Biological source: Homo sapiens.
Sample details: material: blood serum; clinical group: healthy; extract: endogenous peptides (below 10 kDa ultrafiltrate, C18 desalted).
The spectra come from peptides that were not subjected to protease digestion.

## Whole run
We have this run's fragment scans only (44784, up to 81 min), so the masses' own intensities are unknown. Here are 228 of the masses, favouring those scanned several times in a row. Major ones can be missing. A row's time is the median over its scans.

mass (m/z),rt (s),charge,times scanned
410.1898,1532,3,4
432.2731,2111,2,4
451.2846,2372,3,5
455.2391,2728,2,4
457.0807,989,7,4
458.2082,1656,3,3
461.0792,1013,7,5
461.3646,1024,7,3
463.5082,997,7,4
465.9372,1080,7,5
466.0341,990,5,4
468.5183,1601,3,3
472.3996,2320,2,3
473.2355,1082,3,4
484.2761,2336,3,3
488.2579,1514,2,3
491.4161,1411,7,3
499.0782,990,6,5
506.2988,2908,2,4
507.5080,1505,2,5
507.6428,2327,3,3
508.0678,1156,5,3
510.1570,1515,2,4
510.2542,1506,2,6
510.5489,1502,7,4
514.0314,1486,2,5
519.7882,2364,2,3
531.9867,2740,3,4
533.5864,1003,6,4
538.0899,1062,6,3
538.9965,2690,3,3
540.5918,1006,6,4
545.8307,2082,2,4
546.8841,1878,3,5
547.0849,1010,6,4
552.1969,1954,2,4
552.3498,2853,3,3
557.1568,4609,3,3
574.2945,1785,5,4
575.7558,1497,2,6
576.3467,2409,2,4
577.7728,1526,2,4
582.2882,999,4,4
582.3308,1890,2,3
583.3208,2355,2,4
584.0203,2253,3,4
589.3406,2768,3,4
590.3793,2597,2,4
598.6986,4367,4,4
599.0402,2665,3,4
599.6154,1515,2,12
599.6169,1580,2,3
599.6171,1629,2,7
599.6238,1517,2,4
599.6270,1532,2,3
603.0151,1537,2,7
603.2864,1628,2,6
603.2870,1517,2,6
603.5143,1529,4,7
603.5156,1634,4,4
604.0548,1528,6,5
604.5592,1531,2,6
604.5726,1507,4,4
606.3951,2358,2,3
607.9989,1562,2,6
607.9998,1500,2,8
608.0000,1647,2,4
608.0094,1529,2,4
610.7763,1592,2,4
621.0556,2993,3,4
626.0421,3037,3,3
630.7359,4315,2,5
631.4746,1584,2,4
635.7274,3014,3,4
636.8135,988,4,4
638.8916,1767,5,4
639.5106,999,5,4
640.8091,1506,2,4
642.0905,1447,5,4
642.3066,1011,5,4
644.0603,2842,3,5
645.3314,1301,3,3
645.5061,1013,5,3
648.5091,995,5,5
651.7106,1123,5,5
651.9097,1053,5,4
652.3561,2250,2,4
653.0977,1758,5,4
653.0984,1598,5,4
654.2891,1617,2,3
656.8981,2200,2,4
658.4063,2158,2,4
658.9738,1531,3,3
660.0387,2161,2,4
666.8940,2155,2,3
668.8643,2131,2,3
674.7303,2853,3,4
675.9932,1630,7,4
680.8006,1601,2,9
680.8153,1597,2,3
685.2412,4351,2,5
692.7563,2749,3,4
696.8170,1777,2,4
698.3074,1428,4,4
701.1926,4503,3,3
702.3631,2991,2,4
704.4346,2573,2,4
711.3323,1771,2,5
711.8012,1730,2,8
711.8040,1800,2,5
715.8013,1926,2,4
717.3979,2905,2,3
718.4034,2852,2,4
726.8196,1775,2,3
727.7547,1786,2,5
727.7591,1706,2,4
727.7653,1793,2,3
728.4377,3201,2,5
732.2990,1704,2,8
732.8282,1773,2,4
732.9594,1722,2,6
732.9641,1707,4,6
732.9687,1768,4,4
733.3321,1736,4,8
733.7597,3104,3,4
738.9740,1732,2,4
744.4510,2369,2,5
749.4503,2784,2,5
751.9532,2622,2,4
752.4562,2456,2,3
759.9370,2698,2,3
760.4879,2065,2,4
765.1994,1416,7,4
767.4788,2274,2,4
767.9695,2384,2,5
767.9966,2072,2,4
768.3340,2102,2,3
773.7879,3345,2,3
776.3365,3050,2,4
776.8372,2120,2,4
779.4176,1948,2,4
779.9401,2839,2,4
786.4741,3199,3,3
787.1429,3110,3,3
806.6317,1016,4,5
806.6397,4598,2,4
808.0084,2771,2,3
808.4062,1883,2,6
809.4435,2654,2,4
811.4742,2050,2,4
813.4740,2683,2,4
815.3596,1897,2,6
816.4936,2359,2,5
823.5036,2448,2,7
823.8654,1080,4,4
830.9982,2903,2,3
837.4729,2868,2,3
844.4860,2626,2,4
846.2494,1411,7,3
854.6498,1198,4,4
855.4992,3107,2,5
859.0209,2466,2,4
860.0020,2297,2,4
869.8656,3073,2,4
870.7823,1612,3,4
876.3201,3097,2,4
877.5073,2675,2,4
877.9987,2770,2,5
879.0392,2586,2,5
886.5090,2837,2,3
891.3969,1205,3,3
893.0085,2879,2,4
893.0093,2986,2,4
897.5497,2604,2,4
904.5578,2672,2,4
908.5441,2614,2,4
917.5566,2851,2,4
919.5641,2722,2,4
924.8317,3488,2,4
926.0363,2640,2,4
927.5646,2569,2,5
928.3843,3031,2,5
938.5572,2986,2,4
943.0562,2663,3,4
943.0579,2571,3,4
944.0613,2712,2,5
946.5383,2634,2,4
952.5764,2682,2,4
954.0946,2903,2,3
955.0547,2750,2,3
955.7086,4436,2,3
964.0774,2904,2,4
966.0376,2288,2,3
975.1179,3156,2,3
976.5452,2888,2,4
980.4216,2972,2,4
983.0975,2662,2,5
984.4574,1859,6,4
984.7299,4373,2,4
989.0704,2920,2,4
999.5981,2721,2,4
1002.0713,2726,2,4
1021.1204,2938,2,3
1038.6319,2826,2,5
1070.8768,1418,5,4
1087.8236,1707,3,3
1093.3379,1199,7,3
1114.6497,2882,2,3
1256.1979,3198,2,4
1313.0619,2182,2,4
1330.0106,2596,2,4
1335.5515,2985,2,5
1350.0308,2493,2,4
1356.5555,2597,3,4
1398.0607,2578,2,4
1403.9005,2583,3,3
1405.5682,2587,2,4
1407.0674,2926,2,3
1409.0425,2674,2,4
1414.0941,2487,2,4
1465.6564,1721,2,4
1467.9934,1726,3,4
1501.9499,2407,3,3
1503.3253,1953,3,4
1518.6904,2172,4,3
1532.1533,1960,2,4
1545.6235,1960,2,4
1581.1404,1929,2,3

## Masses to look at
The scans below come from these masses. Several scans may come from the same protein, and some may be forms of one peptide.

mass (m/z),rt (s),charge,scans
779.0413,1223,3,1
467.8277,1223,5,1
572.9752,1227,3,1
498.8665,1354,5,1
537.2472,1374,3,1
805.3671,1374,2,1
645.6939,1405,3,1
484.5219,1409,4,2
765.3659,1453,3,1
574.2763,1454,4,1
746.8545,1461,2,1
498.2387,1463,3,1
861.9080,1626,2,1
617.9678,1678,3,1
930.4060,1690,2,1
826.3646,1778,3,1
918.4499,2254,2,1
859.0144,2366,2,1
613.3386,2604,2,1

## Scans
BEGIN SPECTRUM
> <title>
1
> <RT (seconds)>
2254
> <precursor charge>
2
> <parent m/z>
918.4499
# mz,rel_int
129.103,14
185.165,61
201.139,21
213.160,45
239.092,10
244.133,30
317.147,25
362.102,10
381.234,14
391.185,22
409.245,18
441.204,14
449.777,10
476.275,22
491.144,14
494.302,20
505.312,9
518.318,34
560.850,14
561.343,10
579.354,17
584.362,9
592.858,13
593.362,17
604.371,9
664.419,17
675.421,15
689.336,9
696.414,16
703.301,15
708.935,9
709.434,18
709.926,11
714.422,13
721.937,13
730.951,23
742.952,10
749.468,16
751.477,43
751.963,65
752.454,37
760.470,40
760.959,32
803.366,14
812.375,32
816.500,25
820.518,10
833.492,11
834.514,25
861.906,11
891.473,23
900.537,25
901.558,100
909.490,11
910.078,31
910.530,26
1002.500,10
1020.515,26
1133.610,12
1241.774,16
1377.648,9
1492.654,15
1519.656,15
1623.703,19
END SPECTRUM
Call: LVMDDEIESEAKKESL
Posterior probability: 0.99
Not ruled out: none close
Source protein: Nexilin (NEXN, Q0ZGT2)
Ions assigned:
a2: 185.165
b2: 213.160
int(MDD): 362.102
y4: 476.275
int(MDDE): 491.144
y5: 604.371
y12²⁺: 689.336
b6: 703.301
y14-H2O²⁺: 803.366
y14²⁺: 812.375
y15²⁺: 861.906
y8: 891.473
y9-H2O: 1002.500
y9: 1020.515
y10: 1133.610
y12: 1377.648

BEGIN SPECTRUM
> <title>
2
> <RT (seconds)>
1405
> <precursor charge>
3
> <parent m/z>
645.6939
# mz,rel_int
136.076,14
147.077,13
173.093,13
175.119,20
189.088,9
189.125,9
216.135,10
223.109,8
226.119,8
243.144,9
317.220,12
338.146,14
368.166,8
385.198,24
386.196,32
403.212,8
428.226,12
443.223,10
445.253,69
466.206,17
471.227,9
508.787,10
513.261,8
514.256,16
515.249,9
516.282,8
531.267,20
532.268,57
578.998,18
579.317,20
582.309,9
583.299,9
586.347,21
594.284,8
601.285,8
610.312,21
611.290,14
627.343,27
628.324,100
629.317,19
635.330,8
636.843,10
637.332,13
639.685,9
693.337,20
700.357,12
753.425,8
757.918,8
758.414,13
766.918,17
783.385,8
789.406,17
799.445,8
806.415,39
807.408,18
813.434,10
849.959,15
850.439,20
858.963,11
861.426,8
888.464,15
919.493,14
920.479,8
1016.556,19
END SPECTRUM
Call: AEHQINLIKVDDNKKLG
Posterior probability: 0.99
Not ruled out: none close
Source protein: Small ribosomal subunit protein eS12 (RPS12, P25398)
Ions assigned:
a2: 173.093
y2: 189.125
y3: 317.220
b3: 338.146
y7-H2O²⁺: 386.196
b4: 466.206
y9²⁺: 508.787
y15³⁺: 578.998
parent-H2O³⁺: 639.685
b6: 693.337
y7: 789.406
b7: 806.415
y8: 888.464
b8: 919.493
y9: 1016.556

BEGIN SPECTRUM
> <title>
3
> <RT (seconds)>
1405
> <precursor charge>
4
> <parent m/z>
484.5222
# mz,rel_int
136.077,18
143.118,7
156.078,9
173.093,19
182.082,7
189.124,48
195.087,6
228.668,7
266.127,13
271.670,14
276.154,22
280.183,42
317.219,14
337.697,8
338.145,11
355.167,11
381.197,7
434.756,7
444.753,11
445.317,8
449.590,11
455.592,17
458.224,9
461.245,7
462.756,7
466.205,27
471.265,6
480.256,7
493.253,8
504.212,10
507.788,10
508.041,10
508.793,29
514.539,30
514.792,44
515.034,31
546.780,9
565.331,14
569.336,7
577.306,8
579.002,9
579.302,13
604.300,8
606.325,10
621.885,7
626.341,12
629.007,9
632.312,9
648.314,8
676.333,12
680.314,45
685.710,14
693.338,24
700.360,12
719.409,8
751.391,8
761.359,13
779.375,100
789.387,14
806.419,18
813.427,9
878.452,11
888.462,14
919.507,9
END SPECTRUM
Same neutral mass as scan 2, in a different charge state and at about the same time. Shared peaks include scan 2's b4, b6, b7, b8, y2, y3, y9²⁺ and y15³⁺.
Call: AEHQINLIKVDDNKKLG
Posterior probability: 0.99
Not ruled out: none close
Source protein: Small ribosomal subunit protein eS12 (RPS12, P25398)
Ions assigned:
a2: 173.093
y2: 189.124
y5-NH3²⁺: 271.670
y5²⁺: 280.183
y3: 317.219
y6²⁺: 337.697
b3: 338.145
y4: 445.317
int(KVDD): 458.224
b4: 466.205
int(HQIN): 493.253
y9²⁺: 508.793
y10²⁺: 565.331
y15³⁺: 579.002
y11²⁺: 621.885
b6: 693.338
b7-NH3: 789.387
b7: 806.419
b8: 919.507

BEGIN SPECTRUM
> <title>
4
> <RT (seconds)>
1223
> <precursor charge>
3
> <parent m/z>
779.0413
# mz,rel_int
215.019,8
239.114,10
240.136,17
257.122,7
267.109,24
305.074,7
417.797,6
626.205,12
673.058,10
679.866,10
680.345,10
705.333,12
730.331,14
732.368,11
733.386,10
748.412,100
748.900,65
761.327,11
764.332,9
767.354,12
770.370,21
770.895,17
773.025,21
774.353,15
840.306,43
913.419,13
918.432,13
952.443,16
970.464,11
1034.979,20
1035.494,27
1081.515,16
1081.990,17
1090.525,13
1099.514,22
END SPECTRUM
Call: HEEDDVDVRPARKSEAPFTH
Posterior probability: 0.90
Not ruled out: none close
Source protein: Nexilin (NEXN, Q0ZGT2)
Ions assigned:
a2: 239.114
y2: 257.122
b2: 267.109
b5: 626.205
y13²⁺: 748.412
b7: 840.306
b19-H2O²⁺: 1081.515
b19²⁺: 1090.525
y19²⁺: 1099.514

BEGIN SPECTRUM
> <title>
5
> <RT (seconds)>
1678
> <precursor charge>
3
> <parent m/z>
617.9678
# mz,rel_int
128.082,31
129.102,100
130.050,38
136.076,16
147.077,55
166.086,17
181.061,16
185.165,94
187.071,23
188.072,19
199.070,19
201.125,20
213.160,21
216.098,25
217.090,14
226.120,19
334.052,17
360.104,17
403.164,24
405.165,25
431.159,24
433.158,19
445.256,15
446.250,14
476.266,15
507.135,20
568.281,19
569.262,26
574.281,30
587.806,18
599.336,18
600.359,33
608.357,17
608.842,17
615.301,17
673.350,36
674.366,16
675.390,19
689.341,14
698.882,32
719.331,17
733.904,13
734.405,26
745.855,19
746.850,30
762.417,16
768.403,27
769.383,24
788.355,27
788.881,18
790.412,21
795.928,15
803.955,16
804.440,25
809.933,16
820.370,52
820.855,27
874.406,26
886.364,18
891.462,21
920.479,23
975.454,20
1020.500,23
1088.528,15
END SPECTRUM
Compared with scan 1, this peptide measures about 16.00 Da heavier. The peaks in common include that scan's b2, y4, y8, y9 and y12²⁺. Shifted by that mass, divided by the ion's charge: that scan's y14²⁺ to 820.370.
Call: LVM(ox)DDEIESEAKKESL
Posterior probability: 0.90
Not ruled out: none close
Source protein: Nexilin (NEXN, Q0ZGT2)
Ions assigned:
a2: 185.165
y2-H2O: 201.125
b2: 213.160
int(DDE): 360.104
y8²⁺: 446.250
y4: 476.266
int(M(ox)DDE): 507.135
y6: 675.390
y12²⁺: 689.341
y13²⁺: 746.850
y7: 804.440
y14²⁺: 820.370
y8: 891.462
y9: 1020.500

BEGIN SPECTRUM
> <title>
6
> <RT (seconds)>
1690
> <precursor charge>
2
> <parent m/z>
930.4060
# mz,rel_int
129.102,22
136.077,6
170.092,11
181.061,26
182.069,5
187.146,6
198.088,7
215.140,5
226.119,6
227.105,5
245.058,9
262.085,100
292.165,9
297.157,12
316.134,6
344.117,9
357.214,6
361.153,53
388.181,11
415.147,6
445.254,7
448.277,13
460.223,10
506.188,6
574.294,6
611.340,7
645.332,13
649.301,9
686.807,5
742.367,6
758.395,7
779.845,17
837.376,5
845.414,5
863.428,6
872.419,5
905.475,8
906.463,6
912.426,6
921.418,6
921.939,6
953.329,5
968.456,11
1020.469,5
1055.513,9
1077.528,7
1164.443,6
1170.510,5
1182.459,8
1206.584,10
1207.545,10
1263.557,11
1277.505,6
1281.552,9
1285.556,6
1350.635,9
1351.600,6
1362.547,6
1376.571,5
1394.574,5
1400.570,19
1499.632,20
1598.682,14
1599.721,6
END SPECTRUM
Call: NM(ox)VVDDDSPEMYKTIS
Posterior probability: 0.99
Not ruled out: none close
Source protein: Nexilin (NEXN, Q0ZGT2)
Ions assigned:
imm. Y: 136.077
b2-CH4SO: 198.088
b2-NH3: 245.058
b2: 262.085
b3-CH4SO: 297.157
b3: 361.153
int(DDSP): 415.147
y4: 448.277
b4: 460.223
y5: 611.340
int(PEMYK): 649.301
y6: 742.367
y9: 1055.513
y11: 1285.556
y12: 1400.570
y13: 1499.632

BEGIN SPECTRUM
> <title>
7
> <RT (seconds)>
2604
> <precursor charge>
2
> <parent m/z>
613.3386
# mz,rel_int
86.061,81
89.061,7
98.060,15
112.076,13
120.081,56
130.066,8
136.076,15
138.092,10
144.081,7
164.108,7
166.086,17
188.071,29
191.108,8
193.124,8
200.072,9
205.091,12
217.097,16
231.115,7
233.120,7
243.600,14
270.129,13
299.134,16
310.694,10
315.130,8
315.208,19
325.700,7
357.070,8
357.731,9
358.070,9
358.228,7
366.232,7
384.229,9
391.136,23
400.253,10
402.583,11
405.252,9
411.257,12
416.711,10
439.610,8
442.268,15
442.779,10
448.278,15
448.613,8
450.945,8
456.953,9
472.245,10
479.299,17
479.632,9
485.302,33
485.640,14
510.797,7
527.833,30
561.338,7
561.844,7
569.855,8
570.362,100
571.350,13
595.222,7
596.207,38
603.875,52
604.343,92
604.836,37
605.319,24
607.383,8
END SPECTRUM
Call: no confident match

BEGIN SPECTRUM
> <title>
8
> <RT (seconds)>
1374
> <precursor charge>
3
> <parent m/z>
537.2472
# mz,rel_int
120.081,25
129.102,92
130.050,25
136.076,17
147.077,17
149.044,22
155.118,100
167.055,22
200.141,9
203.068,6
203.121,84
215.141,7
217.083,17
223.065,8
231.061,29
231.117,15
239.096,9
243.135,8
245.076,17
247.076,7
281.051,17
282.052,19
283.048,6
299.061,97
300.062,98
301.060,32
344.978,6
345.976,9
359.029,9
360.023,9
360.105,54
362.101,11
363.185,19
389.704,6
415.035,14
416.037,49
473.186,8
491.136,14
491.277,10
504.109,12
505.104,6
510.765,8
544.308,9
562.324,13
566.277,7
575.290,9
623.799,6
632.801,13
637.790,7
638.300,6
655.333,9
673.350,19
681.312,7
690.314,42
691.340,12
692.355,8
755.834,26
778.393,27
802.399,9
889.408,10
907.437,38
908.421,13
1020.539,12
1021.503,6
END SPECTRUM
Call: VMDDEIESEAKKES
Posterior probability: 0.99
Not ruled out: none close
Source protein: Nexilin (NEXN, Q0ZGT2)
Ions assigned:
a2: 203.121
y2-H2O: 217.083
b2: 231.117
int(DDE): 360.105
int(MDD): 362.101
y3: 363.185
y7²⁺: 389.704
int(DDEI): 473.186
y4: 491.277
y9²⁺: 510.765
y5-H2O: 544.308
y5: 562.324
y10-H2O²⁺: 566.277
y10²⁺: 575.290
y11-H2O²⁺: 623.799
y11²⁺: 632.801
y6-H2O: 673.350
y12-H2O²⁺: 681.312
y12²⁺: 690.314
y13²⁺: 755.834
y7: 778.393
y8: 907.437
y9: 1020.539

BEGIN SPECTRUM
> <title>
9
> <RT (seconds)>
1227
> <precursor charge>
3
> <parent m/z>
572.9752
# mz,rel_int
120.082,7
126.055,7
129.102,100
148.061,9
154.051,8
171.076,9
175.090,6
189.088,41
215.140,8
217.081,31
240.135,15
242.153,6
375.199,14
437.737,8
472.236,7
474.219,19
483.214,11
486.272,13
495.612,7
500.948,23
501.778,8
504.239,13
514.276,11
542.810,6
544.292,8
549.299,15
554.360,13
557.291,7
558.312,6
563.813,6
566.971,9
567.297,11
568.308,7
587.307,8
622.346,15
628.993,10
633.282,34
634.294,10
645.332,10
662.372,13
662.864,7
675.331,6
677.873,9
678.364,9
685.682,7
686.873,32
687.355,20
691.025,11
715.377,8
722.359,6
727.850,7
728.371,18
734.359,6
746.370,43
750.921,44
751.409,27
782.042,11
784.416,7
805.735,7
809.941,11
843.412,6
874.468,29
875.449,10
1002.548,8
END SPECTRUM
Call: SEKEIQKKIEEERA
Posterior probability: 0.99
Not ruled out: none close
Source protein: Nexilin (NEXN, Q0ZGT2)
Ions assigned:
a2: 189.088
b2: 217.081
y3: 375.199
y7²⁺: 437.737
b4: 474.219
b8²⁺: 486.272
y12³⁺: 500.948
y8²⁺: 501.778
y4: 504.239
y9-NH3²⁺: 557.291
parent-H2O³⁺: 566.971
parent-NH3³⁺: 567.297
b5: 587.307
y10²⁺: 622.346
y5: 633.282
b11-H2O²⁺: 662.864
y11-H2O²⁺: 677.873
y11-NH3²⁺: 678.364
y11²⁺: 686.873
y6-H2O: 728.371
y6: 746.370
y12²⁺: 750.921
y7: 874.468
y8: 1002.548

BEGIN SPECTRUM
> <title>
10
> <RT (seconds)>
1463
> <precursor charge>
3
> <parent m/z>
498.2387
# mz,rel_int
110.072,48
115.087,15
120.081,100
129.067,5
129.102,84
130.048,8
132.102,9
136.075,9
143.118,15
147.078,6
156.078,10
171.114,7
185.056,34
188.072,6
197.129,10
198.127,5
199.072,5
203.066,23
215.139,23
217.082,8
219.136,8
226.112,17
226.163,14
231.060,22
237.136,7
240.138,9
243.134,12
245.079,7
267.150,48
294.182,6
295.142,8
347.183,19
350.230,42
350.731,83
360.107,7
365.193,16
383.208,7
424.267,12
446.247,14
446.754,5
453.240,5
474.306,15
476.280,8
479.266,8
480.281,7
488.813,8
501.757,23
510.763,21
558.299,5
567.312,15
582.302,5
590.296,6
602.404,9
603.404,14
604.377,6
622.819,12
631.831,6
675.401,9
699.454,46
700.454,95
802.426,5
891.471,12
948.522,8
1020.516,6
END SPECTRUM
Compared with scan 1, the neutral mass is about 343.19 Da lighter. The peaks in common include scan 1's y4, y5, y8 and y9. Shifted by that mass: that scan's b6 to 360.107 (b3 here).
Call: DDEIESEAKKESL
Posterior probability: 0.99
Not ruled out: none close
Source protein: Nexilin (NEXN, Q0ZGT2)
Ions assigned:
y1: 132.102
a2: 203.066
y2: 219.136
b2: 231.060
b3: 360.107
y8²⁺: 446.247
y4: 476.280
y9-H2O²⁺: 501.757
y9²⁺: 510.763
y10-H2O²⁺: 558.299
y10²⁺: 567.312
y5: 604.377
y11-H2O²⁺: 622.819
y11²⁺: 631.831
y6: 675.401
y8: 891.471
y9: 1020.516

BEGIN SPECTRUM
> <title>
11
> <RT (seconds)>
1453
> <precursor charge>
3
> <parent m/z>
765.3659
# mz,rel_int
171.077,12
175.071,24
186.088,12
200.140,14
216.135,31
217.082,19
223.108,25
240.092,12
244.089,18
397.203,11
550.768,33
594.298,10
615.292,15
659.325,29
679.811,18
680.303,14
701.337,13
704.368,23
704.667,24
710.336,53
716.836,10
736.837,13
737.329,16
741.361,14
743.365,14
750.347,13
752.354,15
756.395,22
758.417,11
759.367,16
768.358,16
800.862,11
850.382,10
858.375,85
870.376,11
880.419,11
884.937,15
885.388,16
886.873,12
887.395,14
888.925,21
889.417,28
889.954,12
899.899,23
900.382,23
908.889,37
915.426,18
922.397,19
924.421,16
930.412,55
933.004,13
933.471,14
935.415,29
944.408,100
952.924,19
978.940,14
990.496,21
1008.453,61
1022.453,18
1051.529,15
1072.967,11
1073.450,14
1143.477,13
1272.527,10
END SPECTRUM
Call: ARRQMVNEDEENQDTAKIF
Posterior probability: 0.99
Not ruled out: none close
Source protein: Nexilin (NEXN, Q0ZGT2)
Ions assigned:
b9²⁺: 550.768
b10²⁺: 615.292
b11²⁺: 679.811
b12²⁺: 736.837
parent-H2O³⁺: 759.367
b13²⁺: 800.862
b14²⁺: 858.375
b15-H2O²⁺: 899.899
b15-NH3²⁺: 900.382
b15²⁺: 908.889
b16-H2O²⁺: 935.415
b16²⁺: 944.408
b17²⁺: 1008.453

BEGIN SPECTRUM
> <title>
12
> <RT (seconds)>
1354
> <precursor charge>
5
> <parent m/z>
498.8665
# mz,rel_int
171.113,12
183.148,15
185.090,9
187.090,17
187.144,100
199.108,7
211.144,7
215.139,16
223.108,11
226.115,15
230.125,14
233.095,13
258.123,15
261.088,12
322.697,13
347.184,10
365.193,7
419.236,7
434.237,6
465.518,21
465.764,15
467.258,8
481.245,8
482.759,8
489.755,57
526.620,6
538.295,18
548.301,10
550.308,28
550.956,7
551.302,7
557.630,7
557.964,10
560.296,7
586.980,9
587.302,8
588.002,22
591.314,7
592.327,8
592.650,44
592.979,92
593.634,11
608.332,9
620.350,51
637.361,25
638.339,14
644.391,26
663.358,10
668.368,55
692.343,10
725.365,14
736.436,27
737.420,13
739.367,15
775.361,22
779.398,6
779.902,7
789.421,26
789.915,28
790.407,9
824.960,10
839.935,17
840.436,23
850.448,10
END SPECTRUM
Call: AWGESTPLANKPGKQSGHPKFPR
Posterior probability: 0.90
Not ruled out: none close
Source protein: Coagulation factor V (F5, P12259)
Ions assigned:
a2: 230.125
b2: 258.123
y5²⁺: 322.697
y3: 419.236
y14³⁺: 526.620
y15³⁺: 550.308
y16³⁺: 588.002
y17³⁺: 620.350
y5: 644.391
y12²⁺: 668.368
y15²⁺: 824.960

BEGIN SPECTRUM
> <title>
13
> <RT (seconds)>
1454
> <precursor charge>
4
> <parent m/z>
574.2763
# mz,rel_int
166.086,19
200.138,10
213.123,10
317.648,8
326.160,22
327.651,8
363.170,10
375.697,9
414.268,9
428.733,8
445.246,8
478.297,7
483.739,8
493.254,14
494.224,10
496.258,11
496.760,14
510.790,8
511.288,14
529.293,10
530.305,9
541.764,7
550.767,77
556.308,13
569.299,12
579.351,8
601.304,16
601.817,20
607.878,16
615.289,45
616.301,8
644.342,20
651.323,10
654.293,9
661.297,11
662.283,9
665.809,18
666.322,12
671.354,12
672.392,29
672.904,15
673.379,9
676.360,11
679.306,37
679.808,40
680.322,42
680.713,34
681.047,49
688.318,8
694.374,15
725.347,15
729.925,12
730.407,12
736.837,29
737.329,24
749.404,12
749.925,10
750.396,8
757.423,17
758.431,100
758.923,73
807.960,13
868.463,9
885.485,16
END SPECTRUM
The same neutral mass as scan 11, in a different charge state and at about the same time. Recurring here: scan 11's b9²⁺, b10²⁺, b11²⁺ and b12²⁺.
Call: ARRQMVNEDEENQDTAKIF
Posterior probability: 0.99
Not ruled out: none close
Source protein: Nexilin (NEXN, Q0ZGT2)
Ions assigned:
y1: 166.086
int(TAKI): 414.268
b7²⁺: 428.733
y4: 478.297
b8²⁺: 493.254
b9-H2O²⁺: 541.764
b9²⁺: 550.767
y5: 579.351
b10²⁺: 615.289
y6-H2O: 676.360
b11²⁺: 679.808
y6: 694.374
b12²⁺: 736.837

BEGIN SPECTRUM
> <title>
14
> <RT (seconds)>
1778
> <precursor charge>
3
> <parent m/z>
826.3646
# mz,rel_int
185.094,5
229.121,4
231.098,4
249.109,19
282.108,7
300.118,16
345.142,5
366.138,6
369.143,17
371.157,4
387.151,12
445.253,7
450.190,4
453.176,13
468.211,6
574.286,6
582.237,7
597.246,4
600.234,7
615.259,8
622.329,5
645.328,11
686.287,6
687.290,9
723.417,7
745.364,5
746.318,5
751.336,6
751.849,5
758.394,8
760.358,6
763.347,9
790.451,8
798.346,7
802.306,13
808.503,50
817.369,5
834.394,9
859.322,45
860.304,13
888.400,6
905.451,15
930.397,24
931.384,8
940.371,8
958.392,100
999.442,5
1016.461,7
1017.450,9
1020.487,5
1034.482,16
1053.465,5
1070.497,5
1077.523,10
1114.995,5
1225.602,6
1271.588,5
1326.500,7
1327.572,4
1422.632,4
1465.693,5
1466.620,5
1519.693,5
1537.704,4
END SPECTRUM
Call: (ac)-ADHSFSDGVPSDSVEAAKNASNTE
Posterior probability: 0.99
Not ruled out: none close
Source protein: Nucleosome assembly protein 1-like 4 (NAP1L4, Q99733)
Ions assigned:
int(PS): 185.094
int(VE): 229.121
y2-H2O: 231.098
y2: 249.109
int(PSD-H2O): 282.108
int(PSD): 300.118
y3-H2O: 345.142
b3: 366.138
int(PSDS): 387.151
y4: 450.190
b4: 453.176
b5-H2O: 582.237
b5: 600.234
y7-NH3: 746.318
y15-H2O²⁺: 751.336
y15-NH3²⁺: 751.849
y15²⁺: 760.358
y7: 763.347
b7: 802.306
y8-NH3: 817.369
y8: 834.394
b8: 859.322
y9-NH3: 888.400
a9: 930.397
b9-H2O: 940.371
b9: 958.392
y10-H2O: 1016.461
y10-NH3: 1017.450
y10: 1034.482
b22²⁺: 1114.995
b13-H2O: 1326.500
y14: 1422.632
y15: 1519.693

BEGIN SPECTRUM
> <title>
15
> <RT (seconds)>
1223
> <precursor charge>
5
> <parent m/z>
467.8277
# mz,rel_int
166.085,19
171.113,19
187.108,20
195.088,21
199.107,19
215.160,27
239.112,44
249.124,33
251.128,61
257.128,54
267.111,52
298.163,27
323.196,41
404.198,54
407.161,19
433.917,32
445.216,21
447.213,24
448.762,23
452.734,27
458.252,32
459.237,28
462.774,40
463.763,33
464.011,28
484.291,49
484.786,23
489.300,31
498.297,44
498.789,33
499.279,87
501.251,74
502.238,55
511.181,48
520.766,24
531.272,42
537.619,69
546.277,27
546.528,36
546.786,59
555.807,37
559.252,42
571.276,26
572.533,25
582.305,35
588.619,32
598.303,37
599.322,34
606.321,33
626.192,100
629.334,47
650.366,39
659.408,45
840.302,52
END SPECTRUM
Same neutral mass as scan 4, in a different charge state and at about the same time. Shared peaks include that scan's b2, b7 and y2.
Call: HEEDDVDVRPARKSEAPFTH
Posterior probability: 0.90
Not ruled out: none close
Source protein: Nexilin (NEXN, Q0ZGT2)
Ions assigned:
a2: 239.112
y4²⁺: 251.128
y2: 257.128
b2: 267.111
y3: 404.198
y13³⁺: 499.279
y4: 501.251
b4: 511.181
y14³⁺: 537.619
b15³⁺: 588.619
b7: 840.302

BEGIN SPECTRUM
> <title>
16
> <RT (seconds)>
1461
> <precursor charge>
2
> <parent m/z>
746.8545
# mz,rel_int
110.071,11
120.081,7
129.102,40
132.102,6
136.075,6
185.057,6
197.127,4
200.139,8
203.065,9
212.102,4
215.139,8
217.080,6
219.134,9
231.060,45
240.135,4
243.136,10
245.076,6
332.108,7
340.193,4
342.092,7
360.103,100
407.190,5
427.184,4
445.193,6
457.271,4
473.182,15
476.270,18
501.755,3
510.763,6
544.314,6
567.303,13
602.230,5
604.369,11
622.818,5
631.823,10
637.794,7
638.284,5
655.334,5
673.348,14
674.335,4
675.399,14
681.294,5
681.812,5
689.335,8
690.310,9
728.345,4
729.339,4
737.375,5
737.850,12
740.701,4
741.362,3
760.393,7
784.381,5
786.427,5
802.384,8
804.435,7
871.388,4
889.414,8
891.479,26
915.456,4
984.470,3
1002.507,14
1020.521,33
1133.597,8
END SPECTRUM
The same neutral mass as scan 10, at another charge and at about the same time. Recurring here: scan 10's y4, y5, y6, y8, y9, y9²⁺, y10²⁺ and y11²⁺.
Call: DDEIESEAKKESL
Posterior probability: 0.99
Not ruled out: none close
Source protein: Nexilin (NEXN, Q0ZGT2)
Ions assigned:
y1: 132.102
int(AK): 200.139
a2: 203.065
int(EI-CO): 215.139
int(ES): 217.080
y2: 219.134
b2: 231.060
int(EI): 243.136
int(DE): 245.076
a3: 332.108
b3-H2O: 342.092
b3: 360.103
a4: 445.193
b4: 473.182
y4: 476.270
y9-H2O²⁺: 501.755
y9²⁺: 510.763
y10²⁺: 567.303
b5: 602.230
y5: 604.369
y11-H2O²⁺: 622.818
y11²⁺: 631.823
b11²⁺: 637.794
y6: 675.399
b12²⁺: 681.294
y12²⁺: 689.335
parent-H2O²⁺: 737.850
y7-H2O: 786.427
y7: 804.435
y8: 891.479
y9-H2O: 1002.507
y9: 1020.521
y10: 1133.597

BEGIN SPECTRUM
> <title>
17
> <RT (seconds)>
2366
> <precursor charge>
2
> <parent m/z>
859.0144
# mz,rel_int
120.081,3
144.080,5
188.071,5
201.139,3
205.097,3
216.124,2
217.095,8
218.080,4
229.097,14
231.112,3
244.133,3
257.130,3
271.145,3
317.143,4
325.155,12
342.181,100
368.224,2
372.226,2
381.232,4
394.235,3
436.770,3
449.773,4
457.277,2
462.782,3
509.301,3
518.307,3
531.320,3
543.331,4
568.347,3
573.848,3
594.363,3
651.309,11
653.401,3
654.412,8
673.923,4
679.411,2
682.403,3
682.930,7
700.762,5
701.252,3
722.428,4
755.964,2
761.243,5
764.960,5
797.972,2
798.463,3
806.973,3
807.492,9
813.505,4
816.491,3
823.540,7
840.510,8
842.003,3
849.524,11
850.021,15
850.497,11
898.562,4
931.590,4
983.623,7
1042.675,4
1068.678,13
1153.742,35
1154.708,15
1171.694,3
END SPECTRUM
Call: no peptide assigned

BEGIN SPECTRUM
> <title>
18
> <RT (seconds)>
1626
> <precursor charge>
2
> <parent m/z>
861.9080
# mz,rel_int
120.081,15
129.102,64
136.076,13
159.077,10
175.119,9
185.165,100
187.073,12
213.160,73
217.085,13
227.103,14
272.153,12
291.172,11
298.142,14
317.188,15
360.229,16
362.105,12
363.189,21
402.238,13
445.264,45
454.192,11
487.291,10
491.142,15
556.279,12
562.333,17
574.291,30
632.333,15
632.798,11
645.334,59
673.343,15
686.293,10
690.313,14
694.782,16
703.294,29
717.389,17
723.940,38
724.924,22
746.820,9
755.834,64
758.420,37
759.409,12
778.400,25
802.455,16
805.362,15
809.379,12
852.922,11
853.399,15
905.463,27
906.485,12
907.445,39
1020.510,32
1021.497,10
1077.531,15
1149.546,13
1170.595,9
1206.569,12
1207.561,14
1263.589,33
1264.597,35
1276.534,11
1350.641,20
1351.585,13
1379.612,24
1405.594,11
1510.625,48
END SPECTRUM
Compared with scan 8, this peptide measures about 113.08 Da heavier. Recurring here: that scan's y3, y7, y8, y11²⁺, y12²⁺ and y13²⁺.
Call: LVMDDEIESEAKKES
Posterior probability: 0.99
Not ruled out: none close
Source protein: Nexilin (NEXN, Q0ZGT2)
Ions assigned:
a2: 185.165
b2: 213.160
y2-H2O: 217.085
y3: 363.189
int(MDDE): 491.142
y11²⁺: 632.798
y6-H2O: 673.343
y12²⁺: 690.313
b6: 703.294
y13-H2O²⁺: 746.820
y13²⁺: 755.834
y7: 778.400
y14²⁺: 805.362
b14²⁺: 809.379
parent-NH3²⁺: 853.399
y8: 907.445
y9: 1020.510
y10: 1149.546
y11: 1264.597
y12: 1379.612

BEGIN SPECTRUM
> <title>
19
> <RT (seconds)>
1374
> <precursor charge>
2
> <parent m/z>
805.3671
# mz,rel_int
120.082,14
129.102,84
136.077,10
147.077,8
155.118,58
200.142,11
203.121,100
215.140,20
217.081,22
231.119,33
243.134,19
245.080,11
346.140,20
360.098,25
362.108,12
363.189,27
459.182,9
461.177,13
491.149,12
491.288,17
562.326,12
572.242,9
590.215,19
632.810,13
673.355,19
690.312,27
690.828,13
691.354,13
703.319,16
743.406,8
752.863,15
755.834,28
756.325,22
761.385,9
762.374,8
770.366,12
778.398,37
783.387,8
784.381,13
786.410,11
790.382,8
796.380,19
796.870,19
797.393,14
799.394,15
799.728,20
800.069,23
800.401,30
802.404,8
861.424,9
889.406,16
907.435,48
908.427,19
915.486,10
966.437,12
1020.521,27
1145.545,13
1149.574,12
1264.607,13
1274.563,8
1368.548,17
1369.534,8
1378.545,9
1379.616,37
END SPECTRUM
The same neutral mass as scan 8, in a different charge state and at about the same time. Shared peaks include scan 8's y4, y5, y7, y8, y9, y11²⁺, y12²⁺ and y13²⁺.
Call: VMDDEIESEAKKES
Posterior probability: 0.99
Not ruled out: none close
Source protein: Nexilin (NEXN, Q0ZGT2)
Ions assigned:
int(AK): 200.142
a2: 203.121
int(EI-CO): 215.140
y2-H2O: 217.081
b2: 231.119
int(EI): 243.134
int(DE): 245.080
b3: 346.140
y3: 363.189
b4: 461.177
int(MDDE): 491.149
y4: 491.288
y5: 562.326
b5: 590.215
y11²⁺: 632.810
y6-H2O: 673.355
y12²⁺: 690.312
y6: 691.354
y13²⁺: 755.834
y7: 778.398
y8: 907.435
y9: 1020.521
y10: 1149.574
y11: 1264.607
y12: 1379.616

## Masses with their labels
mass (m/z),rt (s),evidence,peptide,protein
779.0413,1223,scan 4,HEEDDVDVRPARKSEAPFTH,NEXN
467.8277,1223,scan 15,HEEDDVDVRPARKSEAPFTH,NEXN
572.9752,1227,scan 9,SEKEIQKKIEEERA,NEXN
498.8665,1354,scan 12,AWGESTPLANKPGKQSGHPKFPR,F5
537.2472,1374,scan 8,VMDDEIESEAKKES,NEXN
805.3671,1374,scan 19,VMDDEIESEAKKES,NEXN
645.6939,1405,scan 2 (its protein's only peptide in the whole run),AEHQINLIKVDDNKKLG,RPS12 (rests on one peptide)
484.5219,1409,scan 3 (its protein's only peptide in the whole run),AEHQINLIKVDDNKKLG,RPS12 (rests on one peptide)
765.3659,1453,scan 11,ARRQMVNEDEENQDTAKIF,NEXN
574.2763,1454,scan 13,ARRQMVNEDEENQDTAKIF,NEXN
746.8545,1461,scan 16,DDEIESEAKKESL,NEXN
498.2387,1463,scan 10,DDEIESEAKKESL,NEXN
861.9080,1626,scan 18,LVMDDEIESEAKKES,NEXN
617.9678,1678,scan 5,LVM(ox)DDEIESEAKKESL,NEXN
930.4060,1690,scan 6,NM(ox)VVDDDSPEMYKTIS,NEXN
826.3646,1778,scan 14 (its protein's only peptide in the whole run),(ac)-ADHSFSDGVPSDSVEAAKNASNTE,NAP1L4 (rests on one peptide)
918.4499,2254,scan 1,LVMDDEIESEAKKESL,NEXN
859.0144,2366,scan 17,no label,-
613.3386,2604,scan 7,no label,-

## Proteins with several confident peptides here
- Scans 1, 4, 5, 6, 8, 9, 10, 11, 13, 15, 16, 18 and 19: 8 peptides of Nexilin (NEXN, Q0ZGT2). These scans cover residues 227-242, 284-302, 350-365, 459-472 and 490-509 of its 675 residues.